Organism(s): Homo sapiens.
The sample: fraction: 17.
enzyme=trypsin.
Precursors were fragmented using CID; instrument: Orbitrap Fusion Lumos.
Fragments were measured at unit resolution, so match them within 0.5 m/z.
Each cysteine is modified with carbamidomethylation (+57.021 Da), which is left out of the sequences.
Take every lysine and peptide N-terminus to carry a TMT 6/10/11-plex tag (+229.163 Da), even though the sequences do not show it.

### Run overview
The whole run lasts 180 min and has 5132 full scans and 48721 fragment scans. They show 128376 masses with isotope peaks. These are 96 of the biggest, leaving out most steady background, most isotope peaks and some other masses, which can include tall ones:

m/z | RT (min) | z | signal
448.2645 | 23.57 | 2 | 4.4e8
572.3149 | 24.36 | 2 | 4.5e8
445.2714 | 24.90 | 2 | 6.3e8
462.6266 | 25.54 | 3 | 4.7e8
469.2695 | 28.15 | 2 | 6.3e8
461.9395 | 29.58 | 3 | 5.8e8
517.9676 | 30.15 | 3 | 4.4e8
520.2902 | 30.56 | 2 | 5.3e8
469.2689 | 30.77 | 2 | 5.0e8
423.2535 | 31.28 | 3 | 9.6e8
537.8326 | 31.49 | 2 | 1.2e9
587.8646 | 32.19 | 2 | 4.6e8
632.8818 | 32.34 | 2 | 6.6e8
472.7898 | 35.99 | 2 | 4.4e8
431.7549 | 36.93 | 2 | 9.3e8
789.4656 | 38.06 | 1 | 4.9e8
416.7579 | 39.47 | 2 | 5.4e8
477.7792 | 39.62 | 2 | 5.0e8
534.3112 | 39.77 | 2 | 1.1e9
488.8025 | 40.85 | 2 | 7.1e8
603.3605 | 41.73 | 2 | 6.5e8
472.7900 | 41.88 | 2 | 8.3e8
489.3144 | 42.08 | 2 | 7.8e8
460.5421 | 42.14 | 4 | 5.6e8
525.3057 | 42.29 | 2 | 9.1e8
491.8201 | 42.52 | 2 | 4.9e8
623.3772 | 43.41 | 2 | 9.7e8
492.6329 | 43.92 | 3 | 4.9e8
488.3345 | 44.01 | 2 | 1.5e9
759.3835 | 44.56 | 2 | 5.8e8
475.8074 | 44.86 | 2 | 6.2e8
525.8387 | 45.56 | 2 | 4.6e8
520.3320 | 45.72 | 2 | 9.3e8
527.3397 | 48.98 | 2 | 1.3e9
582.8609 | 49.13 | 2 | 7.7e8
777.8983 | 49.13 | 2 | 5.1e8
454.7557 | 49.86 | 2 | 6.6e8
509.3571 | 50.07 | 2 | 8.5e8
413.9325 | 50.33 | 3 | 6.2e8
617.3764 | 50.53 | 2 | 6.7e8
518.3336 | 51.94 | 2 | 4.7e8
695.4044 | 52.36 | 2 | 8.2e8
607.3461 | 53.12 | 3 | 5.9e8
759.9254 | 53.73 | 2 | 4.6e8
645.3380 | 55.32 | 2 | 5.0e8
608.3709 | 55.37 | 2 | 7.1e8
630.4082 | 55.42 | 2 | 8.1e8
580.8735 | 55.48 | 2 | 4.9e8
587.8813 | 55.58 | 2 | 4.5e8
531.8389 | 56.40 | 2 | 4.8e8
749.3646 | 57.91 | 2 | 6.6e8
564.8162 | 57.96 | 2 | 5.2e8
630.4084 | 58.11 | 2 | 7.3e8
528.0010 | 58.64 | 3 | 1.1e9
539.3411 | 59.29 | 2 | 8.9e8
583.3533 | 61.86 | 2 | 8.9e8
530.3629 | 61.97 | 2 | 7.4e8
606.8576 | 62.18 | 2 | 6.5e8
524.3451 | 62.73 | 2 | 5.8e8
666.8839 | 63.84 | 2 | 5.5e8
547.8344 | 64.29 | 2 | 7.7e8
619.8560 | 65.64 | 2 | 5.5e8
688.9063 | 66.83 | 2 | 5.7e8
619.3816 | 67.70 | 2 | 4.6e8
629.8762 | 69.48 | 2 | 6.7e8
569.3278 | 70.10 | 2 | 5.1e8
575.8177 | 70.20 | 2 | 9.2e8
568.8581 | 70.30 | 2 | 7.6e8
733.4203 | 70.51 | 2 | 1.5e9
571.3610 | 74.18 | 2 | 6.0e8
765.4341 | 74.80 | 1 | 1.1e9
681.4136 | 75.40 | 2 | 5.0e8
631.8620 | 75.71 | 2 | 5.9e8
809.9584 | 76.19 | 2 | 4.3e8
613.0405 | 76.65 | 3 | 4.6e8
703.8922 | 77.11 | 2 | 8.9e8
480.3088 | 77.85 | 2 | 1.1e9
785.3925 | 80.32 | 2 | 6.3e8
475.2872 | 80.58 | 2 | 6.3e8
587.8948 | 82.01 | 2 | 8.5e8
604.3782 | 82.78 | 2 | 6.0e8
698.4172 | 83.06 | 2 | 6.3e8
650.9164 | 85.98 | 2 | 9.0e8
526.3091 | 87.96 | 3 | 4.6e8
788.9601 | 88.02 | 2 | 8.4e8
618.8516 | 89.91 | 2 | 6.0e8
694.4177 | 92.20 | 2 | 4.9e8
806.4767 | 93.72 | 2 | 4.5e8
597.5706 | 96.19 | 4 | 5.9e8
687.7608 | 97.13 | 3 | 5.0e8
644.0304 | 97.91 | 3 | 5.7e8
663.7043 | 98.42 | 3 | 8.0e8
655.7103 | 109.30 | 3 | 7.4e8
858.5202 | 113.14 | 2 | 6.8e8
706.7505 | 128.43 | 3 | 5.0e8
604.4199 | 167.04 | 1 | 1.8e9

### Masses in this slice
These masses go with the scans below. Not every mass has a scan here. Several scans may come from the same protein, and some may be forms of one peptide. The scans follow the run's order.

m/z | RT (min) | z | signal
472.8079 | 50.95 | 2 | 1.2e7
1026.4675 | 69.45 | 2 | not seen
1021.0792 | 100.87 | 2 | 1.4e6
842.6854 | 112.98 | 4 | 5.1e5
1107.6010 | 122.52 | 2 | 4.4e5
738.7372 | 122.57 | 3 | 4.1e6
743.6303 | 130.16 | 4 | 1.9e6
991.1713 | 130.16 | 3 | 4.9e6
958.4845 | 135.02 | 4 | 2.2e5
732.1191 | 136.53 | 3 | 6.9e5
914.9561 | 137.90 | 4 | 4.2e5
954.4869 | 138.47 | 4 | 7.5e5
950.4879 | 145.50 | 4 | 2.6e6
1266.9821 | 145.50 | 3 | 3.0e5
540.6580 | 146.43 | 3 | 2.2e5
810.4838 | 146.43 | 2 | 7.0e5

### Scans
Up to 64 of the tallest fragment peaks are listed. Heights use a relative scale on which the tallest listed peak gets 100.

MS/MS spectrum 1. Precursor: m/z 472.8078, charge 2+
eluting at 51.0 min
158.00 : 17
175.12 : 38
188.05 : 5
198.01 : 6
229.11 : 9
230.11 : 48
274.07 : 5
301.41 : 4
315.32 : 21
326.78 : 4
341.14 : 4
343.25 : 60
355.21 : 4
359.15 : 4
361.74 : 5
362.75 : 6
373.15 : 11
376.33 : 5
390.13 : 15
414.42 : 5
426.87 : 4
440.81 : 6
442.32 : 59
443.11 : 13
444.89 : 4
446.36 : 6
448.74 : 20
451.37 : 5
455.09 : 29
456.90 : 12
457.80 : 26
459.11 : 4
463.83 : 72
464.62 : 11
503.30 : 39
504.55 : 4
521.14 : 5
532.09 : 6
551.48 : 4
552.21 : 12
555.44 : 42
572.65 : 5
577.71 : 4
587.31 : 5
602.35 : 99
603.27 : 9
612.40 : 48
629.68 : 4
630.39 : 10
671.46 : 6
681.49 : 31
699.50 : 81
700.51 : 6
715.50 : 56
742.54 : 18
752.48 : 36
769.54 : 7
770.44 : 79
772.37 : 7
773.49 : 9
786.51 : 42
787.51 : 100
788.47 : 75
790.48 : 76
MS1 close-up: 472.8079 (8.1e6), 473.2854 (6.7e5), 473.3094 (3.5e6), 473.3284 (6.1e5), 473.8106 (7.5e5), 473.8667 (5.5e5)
What each peak is:
| m/z | ion |
|---|---|
| 175.12 | y1 |
| 390.13 | y4 |
| 503.30 | y5 |
| 602.35 | y6 |
| 343.25 | b1 |
| 442.32 | b2 |
| 555.44 | b3 |
| 612.40 | b4 |
| 699.50 | b5 |
| 770.44 | b6 |
| 158.00 | y1-17 |
| 229.11 | y2-17 |
| 373.15 | y4-17 |
| 681.49 | b5-18 |
| 752.48 | b6-18 |
| 315.32 | a1 |
| 414.42 | a2 |
| 671.46 | a5 |
| 742.54 | a6 |
| 463.83 | precursor-18^2 |
| 603.27 | y6 iso1 |
| 700.51 | b5 iso1 |
Likeliest peptide: LVLGSAR
Probability: 99%

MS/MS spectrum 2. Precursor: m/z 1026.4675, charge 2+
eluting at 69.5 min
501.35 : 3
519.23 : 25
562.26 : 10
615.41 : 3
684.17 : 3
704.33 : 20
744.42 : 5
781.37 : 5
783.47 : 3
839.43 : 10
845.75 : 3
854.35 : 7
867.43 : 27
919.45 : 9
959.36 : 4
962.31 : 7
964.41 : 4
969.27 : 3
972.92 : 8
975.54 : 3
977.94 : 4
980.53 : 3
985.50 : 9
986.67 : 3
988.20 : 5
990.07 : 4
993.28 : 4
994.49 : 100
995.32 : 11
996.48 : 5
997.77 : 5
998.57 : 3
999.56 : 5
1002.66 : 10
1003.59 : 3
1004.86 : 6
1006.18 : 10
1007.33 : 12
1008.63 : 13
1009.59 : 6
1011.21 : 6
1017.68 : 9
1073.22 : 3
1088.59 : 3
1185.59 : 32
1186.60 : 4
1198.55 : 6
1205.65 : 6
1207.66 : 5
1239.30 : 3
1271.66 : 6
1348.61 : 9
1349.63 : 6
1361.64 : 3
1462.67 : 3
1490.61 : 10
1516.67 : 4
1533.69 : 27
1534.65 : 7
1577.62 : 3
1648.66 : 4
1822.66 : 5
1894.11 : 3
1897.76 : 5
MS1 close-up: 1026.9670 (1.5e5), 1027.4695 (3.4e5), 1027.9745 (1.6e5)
What each peak is:
| m/z | ion |
|---|---|
| 562.26 | y4 |
| 854.35 | y6 |
| 1088.59 | y8 |
| 1185.59 | y9 |
| 1348.61 | y10 |
| 1533.69 | y12 |
| 1648.66 | y13 |
| 519.23 | b3 |
| 704.33 | b5 |
| 867.43 | b6 |
| 964.41 | b7 |
| 1198.55 | b9 |
| 1361.64 | b10 |
| 1490.61 | b11 |
| 1577.62 | b12 |
| 999.56 | y7-18 |
| 1516.67 | y12-17 |
| 501.35 | b3-18 |
| 839.43 | a6 |
| 1017.68 | precursor-18^2 |
| 1186.60 | y9 iso1 |
| 1349.63 | y10 iso1 |
| 1534.65 | y12 iso1 |
Likeliest peptide: SSDANYPAYYESWNR
Probability: 99%

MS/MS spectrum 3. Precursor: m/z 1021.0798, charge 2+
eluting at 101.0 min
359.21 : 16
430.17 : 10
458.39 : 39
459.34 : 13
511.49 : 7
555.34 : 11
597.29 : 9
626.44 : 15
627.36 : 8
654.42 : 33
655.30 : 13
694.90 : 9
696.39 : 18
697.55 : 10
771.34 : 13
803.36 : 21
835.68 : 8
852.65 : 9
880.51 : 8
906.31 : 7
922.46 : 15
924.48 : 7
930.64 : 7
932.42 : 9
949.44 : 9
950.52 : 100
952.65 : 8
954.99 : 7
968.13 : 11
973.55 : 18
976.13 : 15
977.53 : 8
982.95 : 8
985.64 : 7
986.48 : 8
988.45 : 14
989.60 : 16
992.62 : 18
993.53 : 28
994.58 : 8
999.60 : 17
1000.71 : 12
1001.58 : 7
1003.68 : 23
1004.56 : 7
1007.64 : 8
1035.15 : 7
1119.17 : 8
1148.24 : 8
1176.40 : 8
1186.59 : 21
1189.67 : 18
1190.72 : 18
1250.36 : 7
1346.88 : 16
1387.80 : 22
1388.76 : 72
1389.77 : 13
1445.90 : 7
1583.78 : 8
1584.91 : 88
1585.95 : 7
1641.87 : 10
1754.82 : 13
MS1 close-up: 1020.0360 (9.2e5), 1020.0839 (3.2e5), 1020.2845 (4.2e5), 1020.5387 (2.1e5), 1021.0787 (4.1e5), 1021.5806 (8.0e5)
What each peak is:
| m/z | ion |
|---|---|
| 597.29 | y5 |
| 696.39 | y6 |
| 924.48 | y8 |
| 511.49 | y9^2 |
| 1189.67 | y11 |
| 1387.80 | y13 |
| 1583.78 | y15 |
| 359.21 | b1 |
| 458.39 | b2 |
| 555.34 | b3 |
| 654.42 | b4 |
| 852.65 | b6 |
| 949.44 | b7 |
| 430.17 | a2 |
| 626.44 | a4 |
| 992.62 | a8 |
| 459.34 | b2 iso1 |
| 655.30 | b4 iso1 |
| 697.55 | y6 iso1 |
Likeliest peptide: EVPVPTPAPVEVPVPER
Probability: 99%

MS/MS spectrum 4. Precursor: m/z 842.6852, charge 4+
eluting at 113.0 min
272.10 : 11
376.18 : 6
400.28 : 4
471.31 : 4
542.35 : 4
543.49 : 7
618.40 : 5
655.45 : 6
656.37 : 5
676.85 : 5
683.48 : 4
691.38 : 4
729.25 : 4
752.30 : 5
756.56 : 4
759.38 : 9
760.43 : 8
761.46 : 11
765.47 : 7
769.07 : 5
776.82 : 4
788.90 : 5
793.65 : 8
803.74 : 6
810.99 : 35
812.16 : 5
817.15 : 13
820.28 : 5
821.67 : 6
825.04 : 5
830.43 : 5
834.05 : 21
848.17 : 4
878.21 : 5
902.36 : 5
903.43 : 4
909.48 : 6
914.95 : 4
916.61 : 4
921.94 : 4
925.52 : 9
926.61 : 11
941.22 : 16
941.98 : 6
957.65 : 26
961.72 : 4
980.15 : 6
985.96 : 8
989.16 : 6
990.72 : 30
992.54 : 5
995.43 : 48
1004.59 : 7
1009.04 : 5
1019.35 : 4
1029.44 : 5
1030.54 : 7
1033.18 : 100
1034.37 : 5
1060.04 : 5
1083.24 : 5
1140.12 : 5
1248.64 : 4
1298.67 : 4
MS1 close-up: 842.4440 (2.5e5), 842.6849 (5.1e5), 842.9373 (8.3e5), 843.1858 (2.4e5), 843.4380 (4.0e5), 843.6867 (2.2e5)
What each peak is:
| m/z | ion |
|---|---|
| 272.10 | y2 |
| 1004.59 | y8 |
| 1060.04 | y19^2 |
| 941.22 | b13^2 |
| 990.72 | b14^2 |
| 1083.24 | b16^2 |
Likeliest peptide: KVCAANFGDICSVVGQQATEEM[Oxidation]LLPR
Probability: 90%

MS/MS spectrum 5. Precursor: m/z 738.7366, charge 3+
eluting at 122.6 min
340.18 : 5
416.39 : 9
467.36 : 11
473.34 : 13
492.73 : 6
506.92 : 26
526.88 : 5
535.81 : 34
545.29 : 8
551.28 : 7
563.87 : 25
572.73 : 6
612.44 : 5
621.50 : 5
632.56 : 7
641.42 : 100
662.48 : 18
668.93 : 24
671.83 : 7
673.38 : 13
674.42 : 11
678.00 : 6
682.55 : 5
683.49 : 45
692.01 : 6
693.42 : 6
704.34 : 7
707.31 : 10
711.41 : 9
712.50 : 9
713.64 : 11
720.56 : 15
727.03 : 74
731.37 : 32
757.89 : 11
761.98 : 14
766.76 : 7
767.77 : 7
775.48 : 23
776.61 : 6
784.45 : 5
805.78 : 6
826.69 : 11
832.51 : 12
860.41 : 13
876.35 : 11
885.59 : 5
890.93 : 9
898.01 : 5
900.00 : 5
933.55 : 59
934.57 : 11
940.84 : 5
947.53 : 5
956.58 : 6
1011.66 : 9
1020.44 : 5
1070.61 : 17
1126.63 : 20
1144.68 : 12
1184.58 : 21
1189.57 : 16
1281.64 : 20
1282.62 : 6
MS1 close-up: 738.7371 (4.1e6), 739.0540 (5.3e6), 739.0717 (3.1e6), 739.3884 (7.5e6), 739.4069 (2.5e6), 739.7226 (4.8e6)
What each peak is:
| m/z | ion |
|---|---|
| 545.29 | y4 |
| 731.37 | y6 |
| 860.41 | y7 |
| 1070.61 | y9 |
| 535.81 | y9^2 |
| 1184.58 | y10 |
| 1281.64 | y11 |
| 641.42 | y11^2 |
| 692.01 | y12^2 |
| 720.56 | y13^2 |
| 662.48 | b4 |
| 775.48 | b5 |
| 832.51 | b6 |
| 933.55 | b7 |
| 467.36 | b7^2 |
| 1144.68 | b9 |
| 572.73 | b9^2 |
| 621.50 | b10^2 |
| 678.00 | b11^2 |
| 900.00 | b15^2 |
| 526.88 | y9-18^2 |
| 711.41 | y13-18^2 |
| 1126.63 | b9-18 |
| 563.87 | b9-18^2 |
| 612.44 | b10-18^2 |
| 668.93 | b11-18^2 |
| 761.98 | b13-18^2 |
| 826.69 | b14-18^2 |
| 890.93 | b15-18^2 |
| 947.53 | b16-18^2 |
| 1011.66 | b17-18^2 |
| 416.39 | y3 or a2 |
| 776.61 | b5 iso1 |
| 934.57 | b7 iso1 |
| 1282.62 | y11 iso1 |
Likeliest peptide: TLFALGTPNPLEGEELQR
Probability: 99%

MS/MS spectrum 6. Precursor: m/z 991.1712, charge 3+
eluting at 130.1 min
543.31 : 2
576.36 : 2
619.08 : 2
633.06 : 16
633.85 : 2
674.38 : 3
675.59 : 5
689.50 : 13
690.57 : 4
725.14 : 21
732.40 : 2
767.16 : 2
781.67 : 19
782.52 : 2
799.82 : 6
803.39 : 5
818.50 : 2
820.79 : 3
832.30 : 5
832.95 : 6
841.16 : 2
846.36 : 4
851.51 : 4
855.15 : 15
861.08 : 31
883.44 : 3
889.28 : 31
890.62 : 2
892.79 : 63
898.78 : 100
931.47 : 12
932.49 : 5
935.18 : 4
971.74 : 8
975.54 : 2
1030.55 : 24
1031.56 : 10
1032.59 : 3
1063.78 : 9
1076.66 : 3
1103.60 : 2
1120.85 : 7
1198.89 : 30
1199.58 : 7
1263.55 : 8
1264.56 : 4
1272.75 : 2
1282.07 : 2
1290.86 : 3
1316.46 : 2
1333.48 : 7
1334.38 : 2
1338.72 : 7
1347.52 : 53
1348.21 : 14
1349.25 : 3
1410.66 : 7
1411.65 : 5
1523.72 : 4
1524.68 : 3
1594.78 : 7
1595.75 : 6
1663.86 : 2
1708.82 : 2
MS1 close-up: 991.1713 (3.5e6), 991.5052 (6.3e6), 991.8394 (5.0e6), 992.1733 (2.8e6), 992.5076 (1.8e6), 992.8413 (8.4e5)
What each peak is:
| m/z | ion |
|---|---|
| 576.36 | y5 |
| 732.40 | y6 |
| 975.54 | y8 |
| 1103.60 | y9 |
| 1263.55 | y10 |
| 1410.66 | y11 |
| 1523.72 | y12 |
| 1594.78 | y13 |
| 543.31 | b3 |
| 674.38 | b4 |
| 803.39 | b5 |
| 931.47 | b6 |
| 1030.55 | b7 |
| 633.06 | b9^2 |
| 689.50 | b10^2 |
| 725.14 | b11^2 |
| 781.67 | b12^2 |
| 1708.82 | b13 |
| 855.15 | b13^2 |
| 935.18 | b14^2 |
| 1063.78 | b16^2 |
| 1198.89 | b18^2 |
| 1290.86 | b20^2 |
| 861.08 | b20^3 |
| 1347.52 | b21^2 |
| 898.78 | b21^3 |
| 932.49 | b6 iso1 |
| 1031.56 | b7 iso1 |
| 1411.65 | y11 iso1 |
| 1524.68 | y12 iso1 |
| 1595.75 | y13 iso1 |
Likeliest peptide: AELMEQVPHIALFCQENRPSIPY
Probability: 99%

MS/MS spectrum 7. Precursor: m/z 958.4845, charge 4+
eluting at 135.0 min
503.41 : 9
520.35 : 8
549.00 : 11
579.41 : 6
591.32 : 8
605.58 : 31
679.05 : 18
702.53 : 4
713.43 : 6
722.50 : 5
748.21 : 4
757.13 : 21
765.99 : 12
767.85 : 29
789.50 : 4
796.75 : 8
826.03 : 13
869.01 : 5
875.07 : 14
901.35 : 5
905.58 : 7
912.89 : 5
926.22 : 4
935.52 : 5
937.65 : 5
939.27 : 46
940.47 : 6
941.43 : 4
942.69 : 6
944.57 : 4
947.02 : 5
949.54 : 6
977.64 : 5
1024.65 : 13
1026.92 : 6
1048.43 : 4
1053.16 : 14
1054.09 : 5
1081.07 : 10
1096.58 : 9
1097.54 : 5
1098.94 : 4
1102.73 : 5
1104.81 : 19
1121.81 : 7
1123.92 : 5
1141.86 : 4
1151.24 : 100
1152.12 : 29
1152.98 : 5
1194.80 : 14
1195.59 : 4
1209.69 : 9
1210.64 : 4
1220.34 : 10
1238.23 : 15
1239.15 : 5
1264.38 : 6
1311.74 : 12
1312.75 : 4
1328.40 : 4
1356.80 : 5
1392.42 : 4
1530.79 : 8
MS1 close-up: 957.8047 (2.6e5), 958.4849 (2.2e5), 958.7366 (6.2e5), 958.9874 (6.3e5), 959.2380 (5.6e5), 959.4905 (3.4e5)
What each peak is:
| m/z | ion |
|---|---|
| 520.35 | y3 |
| 591.32 | y4 |
| 901.35 | y6 |
| 1048.43 | y7 |
| 944.57 | y12^2 |
| 1024.65 | y13^2 |
| 1053.16 | y14^2 |
| 1102.73 | y15^2 |
| 767.85 | y16^3 |
| 1194.80 | y17^2 |
| 1238.23 | y18^2 |
| 826.03 | y18^3 |
| 1311.74 | y19^2 |
| 875.07 | y19^3 |
| 579.41 | b3 |
| 789.50 | b5 |
| 949.54 | b6 |
| 1096.58 | b7 |
| 549.00 | b7^2 |
| 1209.69 | b8 |
| 605.58 | b8^2 |
| 1356.80 | b9 |
| 679.05 | b9^2 |
| 1264.38 | b18^2 |
| 1328.40 | b19^2 |
| 1392.42 | b20^2 |
| 503.41 | y3-17 |
| 765.99 | y11^2 or b11^2 |
| 1151.24 | y16^2 or b16^2 |
| 1530.79 | b11 or y11 |
| 1097.54 | b7 iso1 |
| 1210.64 | b8 iso1 |
Likeliest peptide: VSYPLCFIFSSPVGCKPEQQM[Oxidation]M[Oxidation]YAGSK
Probability: 99%

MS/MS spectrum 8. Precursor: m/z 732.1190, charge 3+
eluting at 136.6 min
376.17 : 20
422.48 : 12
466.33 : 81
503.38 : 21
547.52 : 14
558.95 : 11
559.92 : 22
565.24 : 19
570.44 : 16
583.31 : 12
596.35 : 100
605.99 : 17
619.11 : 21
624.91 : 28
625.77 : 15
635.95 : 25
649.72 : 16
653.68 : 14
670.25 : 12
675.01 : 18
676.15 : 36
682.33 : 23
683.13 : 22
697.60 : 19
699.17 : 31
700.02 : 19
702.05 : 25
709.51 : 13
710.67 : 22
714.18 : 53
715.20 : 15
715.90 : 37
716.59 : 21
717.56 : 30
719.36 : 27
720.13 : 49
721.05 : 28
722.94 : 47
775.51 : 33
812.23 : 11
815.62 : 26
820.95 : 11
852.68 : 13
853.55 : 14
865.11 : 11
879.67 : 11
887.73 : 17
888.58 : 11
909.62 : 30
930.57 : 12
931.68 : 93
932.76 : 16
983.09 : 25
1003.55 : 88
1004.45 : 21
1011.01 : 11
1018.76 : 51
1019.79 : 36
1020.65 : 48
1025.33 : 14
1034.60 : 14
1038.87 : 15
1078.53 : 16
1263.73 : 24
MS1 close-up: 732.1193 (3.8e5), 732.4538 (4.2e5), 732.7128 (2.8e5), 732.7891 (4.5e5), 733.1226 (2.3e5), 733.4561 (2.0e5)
What each peak is:
| m/z | ion |
|---|---|
| 376.17 | y1 |
| 931.68 | y4 |
| 466.33 | y4^2 |
| 1078.53 | y5 |
| 596.35 | y6^2 |
| 710.67 | y8^2 |
| 815.62 | y10^2 |
| 909.62 | y12^2 |
| 565.24 | b3 |
| 775.51 | b5 |
| 1003.55 | b7 |
| 558.95 | b8^2 |
| 1263.73 | b9 |
| 716.59 | y2-17 |
| 932.76 | y4 iso1 |
| 1004.45 | b7 iso1 |
Likeliest peptide: FSTPILDLFPTKK
Probability: 99%

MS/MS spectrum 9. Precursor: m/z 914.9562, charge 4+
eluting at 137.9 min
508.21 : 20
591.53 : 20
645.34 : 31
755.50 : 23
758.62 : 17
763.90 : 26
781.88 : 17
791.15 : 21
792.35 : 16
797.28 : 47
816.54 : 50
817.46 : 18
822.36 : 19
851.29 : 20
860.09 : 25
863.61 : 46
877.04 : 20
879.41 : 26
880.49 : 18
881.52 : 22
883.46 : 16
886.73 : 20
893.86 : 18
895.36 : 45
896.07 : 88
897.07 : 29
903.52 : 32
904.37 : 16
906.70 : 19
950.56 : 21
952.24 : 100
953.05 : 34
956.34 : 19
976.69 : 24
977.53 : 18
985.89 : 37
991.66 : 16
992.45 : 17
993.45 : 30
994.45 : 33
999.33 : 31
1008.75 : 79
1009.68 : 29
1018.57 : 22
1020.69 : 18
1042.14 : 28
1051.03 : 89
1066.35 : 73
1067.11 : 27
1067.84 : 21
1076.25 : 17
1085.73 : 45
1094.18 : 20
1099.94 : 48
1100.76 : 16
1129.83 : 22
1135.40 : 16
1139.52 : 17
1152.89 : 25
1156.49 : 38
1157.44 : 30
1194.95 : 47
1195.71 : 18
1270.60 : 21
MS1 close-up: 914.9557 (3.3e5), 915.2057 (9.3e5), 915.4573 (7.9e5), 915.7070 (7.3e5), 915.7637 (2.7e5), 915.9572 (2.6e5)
What each peak is:
| m/z | ion |
|---|---|
| 508.21 | y3 |
| 645.34 | y4 |
| 792.35 | y5 |
| 879.41 | y6 |
| 993.45 | y7 |
| 1156.49 | y8 |
| 763.90 | y11^2 |
| 816.54 | b13^2 |
| 860.09 | b14^2 |
| 895.36 | b15^2 |
| 952.24 | b16^2 |
| 1008.75 | b17^2 |
| 1066.35 | b18^2 |
| 1194.95 | b20^2 |
| 1139.52 | y8-17 |
| 880.49 | y6 iso1 |
| 1157.44 | y8 iso1 |
Likeliest peptide: SMLRPEVGTTSQDSALLDQELYNSFHFWR
Probability: 99%

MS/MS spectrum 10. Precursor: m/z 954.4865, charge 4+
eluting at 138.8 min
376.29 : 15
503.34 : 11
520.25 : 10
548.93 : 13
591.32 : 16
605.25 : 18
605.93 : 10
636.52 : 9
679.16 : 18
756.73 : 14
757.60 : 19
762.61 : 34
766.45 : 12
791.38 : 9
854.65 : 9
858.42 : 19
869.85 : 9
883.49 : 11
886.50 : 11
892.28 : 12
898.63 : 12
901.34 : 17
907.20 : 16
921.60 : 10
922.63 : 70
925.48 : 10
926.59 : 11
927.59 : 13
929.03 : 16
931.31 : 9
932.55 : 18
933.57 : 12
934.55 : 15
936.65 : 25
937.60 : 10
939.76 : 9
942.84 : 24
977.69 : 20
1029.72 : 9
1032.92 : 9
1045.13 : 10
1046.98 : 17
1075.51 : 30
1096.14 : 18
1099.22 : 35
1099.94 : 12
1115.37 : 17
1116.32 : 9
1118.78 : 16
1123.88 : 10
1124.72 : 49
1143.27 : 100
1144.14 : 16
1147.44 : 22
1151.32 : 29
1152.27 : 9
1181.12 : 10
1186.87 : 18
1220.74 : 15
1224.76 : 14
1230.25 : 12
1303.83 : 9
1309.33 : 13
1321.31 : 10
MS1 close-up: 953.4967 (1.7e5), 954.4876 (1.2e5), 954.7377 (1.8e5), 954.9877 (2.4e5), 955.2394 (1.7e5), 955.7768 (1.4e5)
Relative to scan 7, this peptide measures about 15.99 Da lighter. Shared peaks include that scan's y3, y4 and y6. Shifted by that mass, divided by the ion's charge: that scan's y14^2 to 1045.13, y16^3 to 762.61, y17^2 to 1186.87, y18^2 to 1230.25, y19^2 to 1303.83.
What each peak is:
| m/z | ion |
|---|---|
| 376.29 | y1 |
| 520.25 | y3 |
| 591.32 | y4 |
| 901.34 | y6 |
| 1045.13 | y14^2 |
| 1143.27 | y16^2 |
| 762.61 | y16^3 |
| 1186.87 | y17^2 |
| 1230.25 | y18^2 |
| 1303.83 | y19^2 |
| 892.28 | b14^2 |
| 1151.32 | b16^2 |
| 931.31 | b6-18 |
| 883.49 | b14-18^2 or y6-18 |
Likeliest peptide: VSYPLCFIFSSPVGCKPEQQMM[Oxidation]YAGSK
Probability: 90%
Other contenders: VSYPLCFIFSSPVGCKPEQQM[Oxidation]MYAGSK (10%)
Same sequence; the site is what is uncertain.

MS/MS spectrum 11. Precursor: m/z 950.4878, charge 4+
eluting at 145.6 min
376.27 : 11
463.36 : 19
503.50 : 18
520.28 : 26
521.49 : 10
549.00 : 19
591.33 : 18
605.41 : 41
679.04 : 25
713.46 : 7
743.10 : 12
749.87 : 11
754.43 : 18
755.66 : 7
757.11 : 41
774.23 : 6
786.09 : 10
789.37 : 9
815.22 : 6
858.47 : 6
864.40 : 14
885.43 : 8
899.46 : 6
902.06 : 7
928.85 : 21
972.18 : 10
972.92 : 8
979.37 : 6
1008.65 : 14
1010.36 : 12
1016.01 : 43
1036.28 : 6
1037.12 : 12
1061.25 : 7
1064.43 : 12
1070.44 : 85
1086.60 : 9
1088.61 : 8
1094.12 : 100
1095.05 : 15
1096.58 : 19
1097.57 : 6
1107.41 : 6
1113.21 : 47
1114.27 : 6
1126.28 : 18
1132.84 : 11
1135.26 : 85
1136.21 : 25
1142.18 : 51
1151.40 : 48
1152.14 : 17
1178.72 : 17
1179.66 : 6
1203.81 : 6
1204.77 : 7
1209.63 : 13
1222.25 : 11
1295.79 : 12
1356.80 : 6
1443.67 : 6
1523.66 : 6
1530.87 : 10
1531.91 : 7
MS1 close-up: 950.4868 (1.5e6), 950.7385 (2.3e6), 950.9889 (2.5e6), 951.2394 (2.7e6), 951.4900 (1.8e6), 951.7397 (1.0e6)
Relative to scan 10, the neutral mass is about 15.99 Da lighter. Recurring here: that scan's b16^2, y1, y3 and y4. Moved by the same mass, divided by the ion's charge: that scan's y6 to 885.43, y14^2 to 1037.12, y16^2 to 1135.26, y16^3 to 757.11, y17^2 to 1178.72.
What each peak is:
| m/z | ion |
|---|---|
| 376.27 | y1 |
| 463.36 | y2 |
| 520.28 | y3 |
| 591.33 | y4 |
| 754.43 | y5 |
| 885.43 | y6 |
| 749.87 | y11^2 |
| 1008.65 | y13^2 |
| 1037.12 | y14^2 |
| 1086.60 | y15^2 |
| 1135.26 | y16^2 |
| 757.11 | y16^3 |
| 1178.72 | y17^2 |
| 786.09 | y17^3 |
| 1222.25 | y18^2 |
| 815.22 | y18^3 |
| 1295.79 | y19^2 |
| 902.06 | y20^3 |
| 789.37 | b5 |
| 1096.58 | b7 |
| 549.00 | b7^2 |
| 1209.63 | b8 |
| 605.41 | b8^2 |
| 1356.80 | b9 |
| 679.04 | b9^2 |
| 1443.67 | b10 |
| 1530.87 | b11 |
| 972.92 | b15^2 |
| 1151.40 | b16^2 |
| 1126.28 | y16-18^2 |
| 1142.18 | b16-18^2 |
| 864.40 | b13^2 or y19^3 |
| 1097.57 | b7 iso1 |
| 1531.91 | b11 iso1 |
Likeliest peptide: VSYPLCFIFSSPVGCKPEQQMMYAGSK
Probability: 99%

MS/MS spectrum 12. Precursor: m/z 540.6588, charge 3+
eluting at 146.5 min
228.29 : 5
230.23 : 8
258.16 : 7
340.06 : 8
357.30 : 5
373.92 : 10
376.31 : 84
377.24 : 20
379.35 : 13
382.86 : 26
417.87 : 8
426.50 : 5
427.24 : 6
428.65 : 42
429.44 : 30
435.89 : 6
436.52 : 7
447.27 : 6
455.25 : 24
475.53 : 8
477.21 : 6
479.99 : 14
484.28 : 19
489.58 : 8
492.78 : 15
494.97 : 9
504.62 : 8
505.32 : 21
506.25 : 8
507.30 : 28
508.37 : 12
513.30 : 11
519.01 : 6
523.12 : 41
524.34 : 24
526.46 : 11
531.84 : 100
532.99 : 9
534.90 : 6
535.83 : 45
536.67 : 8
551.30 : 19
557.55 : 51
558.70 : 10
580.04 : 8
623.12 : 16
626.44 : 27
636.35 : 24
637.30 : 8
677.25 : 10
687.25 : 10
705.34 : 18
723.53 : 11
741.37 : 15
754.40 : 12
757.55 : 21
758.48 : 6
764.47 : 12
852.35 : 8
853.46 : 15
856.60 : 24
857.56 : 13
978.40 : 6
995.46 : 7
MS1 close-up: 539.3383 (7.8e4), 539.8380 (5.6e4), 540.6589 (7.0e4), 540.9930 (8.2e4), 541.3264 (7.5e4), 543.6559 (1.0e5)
What each peak is:
| m/z | ion |
|---|---|
| 376.31 | y1 |
| 507.30 | y2 |
| 636.35 | y3 |
| 764.47 | y4 |
| 382.86 | y4^2 |
| 513.30 | b3 |
| 757.55 | b5 |
| 379.35 | b5^2 |
| 856.60 | b6 |
| 428.65 | b6^2 |
| 492.78 | b7^2 |
| 557.55 | b8^2 |
| 623.12 | b9^2 |
| 479.99 | y6-18^2 |
| 626.44 | b4-18 |
| 534.90 | precursor-18^3 |
| 377.24 | y1 iso1 |
| 508.37 | y2 iso1 |
| 637.30 | y3 iso1 |
| 758.48 | b5 iso1 |
| 857.56 | b6 iso1 |
Likeliest peptide: VLAMLVQEMK
Probability: 99%

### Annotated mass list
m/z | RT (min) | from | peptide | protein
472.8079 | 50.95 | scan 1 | LVLGSAR | PWP1
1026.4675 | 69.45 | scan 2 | SSDANYPAYYESWNR | SETD1A
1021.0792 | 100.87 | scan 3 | EVPVPTPAPVEVPVPER | SETD1A
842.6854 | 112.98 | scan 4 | KVCAANFGDICSVVGQQATEEM[Oxidation]LLPR | PPP4R1
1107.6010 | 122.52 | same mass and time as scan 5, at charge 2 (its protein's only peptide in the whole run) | TLFALGTPNPLEGEELQR | B3GNT5 (rests on one peptide)
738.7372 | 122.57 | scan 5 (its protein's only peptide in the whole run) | TLFALGTPNPLEGEELQR | B3GNT5 (rests on one peptide)
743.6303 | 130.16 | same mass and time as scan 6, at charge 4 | AELMEQVPHIALFCQENRPSIPY | PPP4R1
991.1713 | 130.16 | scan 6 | AELMEQVPHIALFCQENRPSIPY | PPP4R1
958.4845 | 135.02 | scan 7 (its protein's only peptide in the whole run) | VSYPLCFIFSSPVGCKPEQQM[Oxidation]M[Oxidation]YAGSK | GMFB (or a close relative) (rests on one peptide)
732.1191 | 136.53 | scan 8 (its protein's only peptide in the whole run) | FSTPILDLFPTKK | RLF (rests on one peptide)
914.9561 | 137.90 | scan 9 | SMLRPEVGTTSQDSALLDQELYNSFHFWR | PPP4R1
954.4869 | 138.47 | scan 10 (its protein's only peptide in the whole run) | VSYPLCFIFSSPVGCKPEQQMM[Oxidation]YAGSK (site uncertain) | GMFB (or a close relative) (rests on one peptide)
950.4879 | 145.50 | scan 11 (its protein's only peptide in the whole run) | VSYPLCFIFSSPVGCKPEQQMMYAGSK | GMFB (or a close relative) (rests on one peptide)
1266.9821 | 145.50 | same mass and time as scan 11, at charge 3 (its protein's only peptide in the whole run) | VSYPLCFIFSSPVGCKPEQQMMYAGSK | GMFB (or a close relative) (rests on one peptide)
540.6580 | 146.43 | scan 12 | VLAMLVQEMK | SETD1A
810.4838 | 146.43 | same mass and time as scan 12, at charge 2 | VLAMLVQEMK | SETD1A

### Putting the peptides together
- Scans 2, 3 and 12: 3 peptides of Histone-lysine N-methyltransferase SETD1A (SETD1A, O15047). These scans cover residues 361-375, 794-803 and 1083-1099 of its 1707 residues.
- Scans 4, 6 and 9: 3 peptides of Serine/threonine-protein phosphatase 4 regulatory subunit 1 (PPP4R1, Q8TF05). These scans cover residues 104-126, 231-256 and 432-460 of its 950 residues.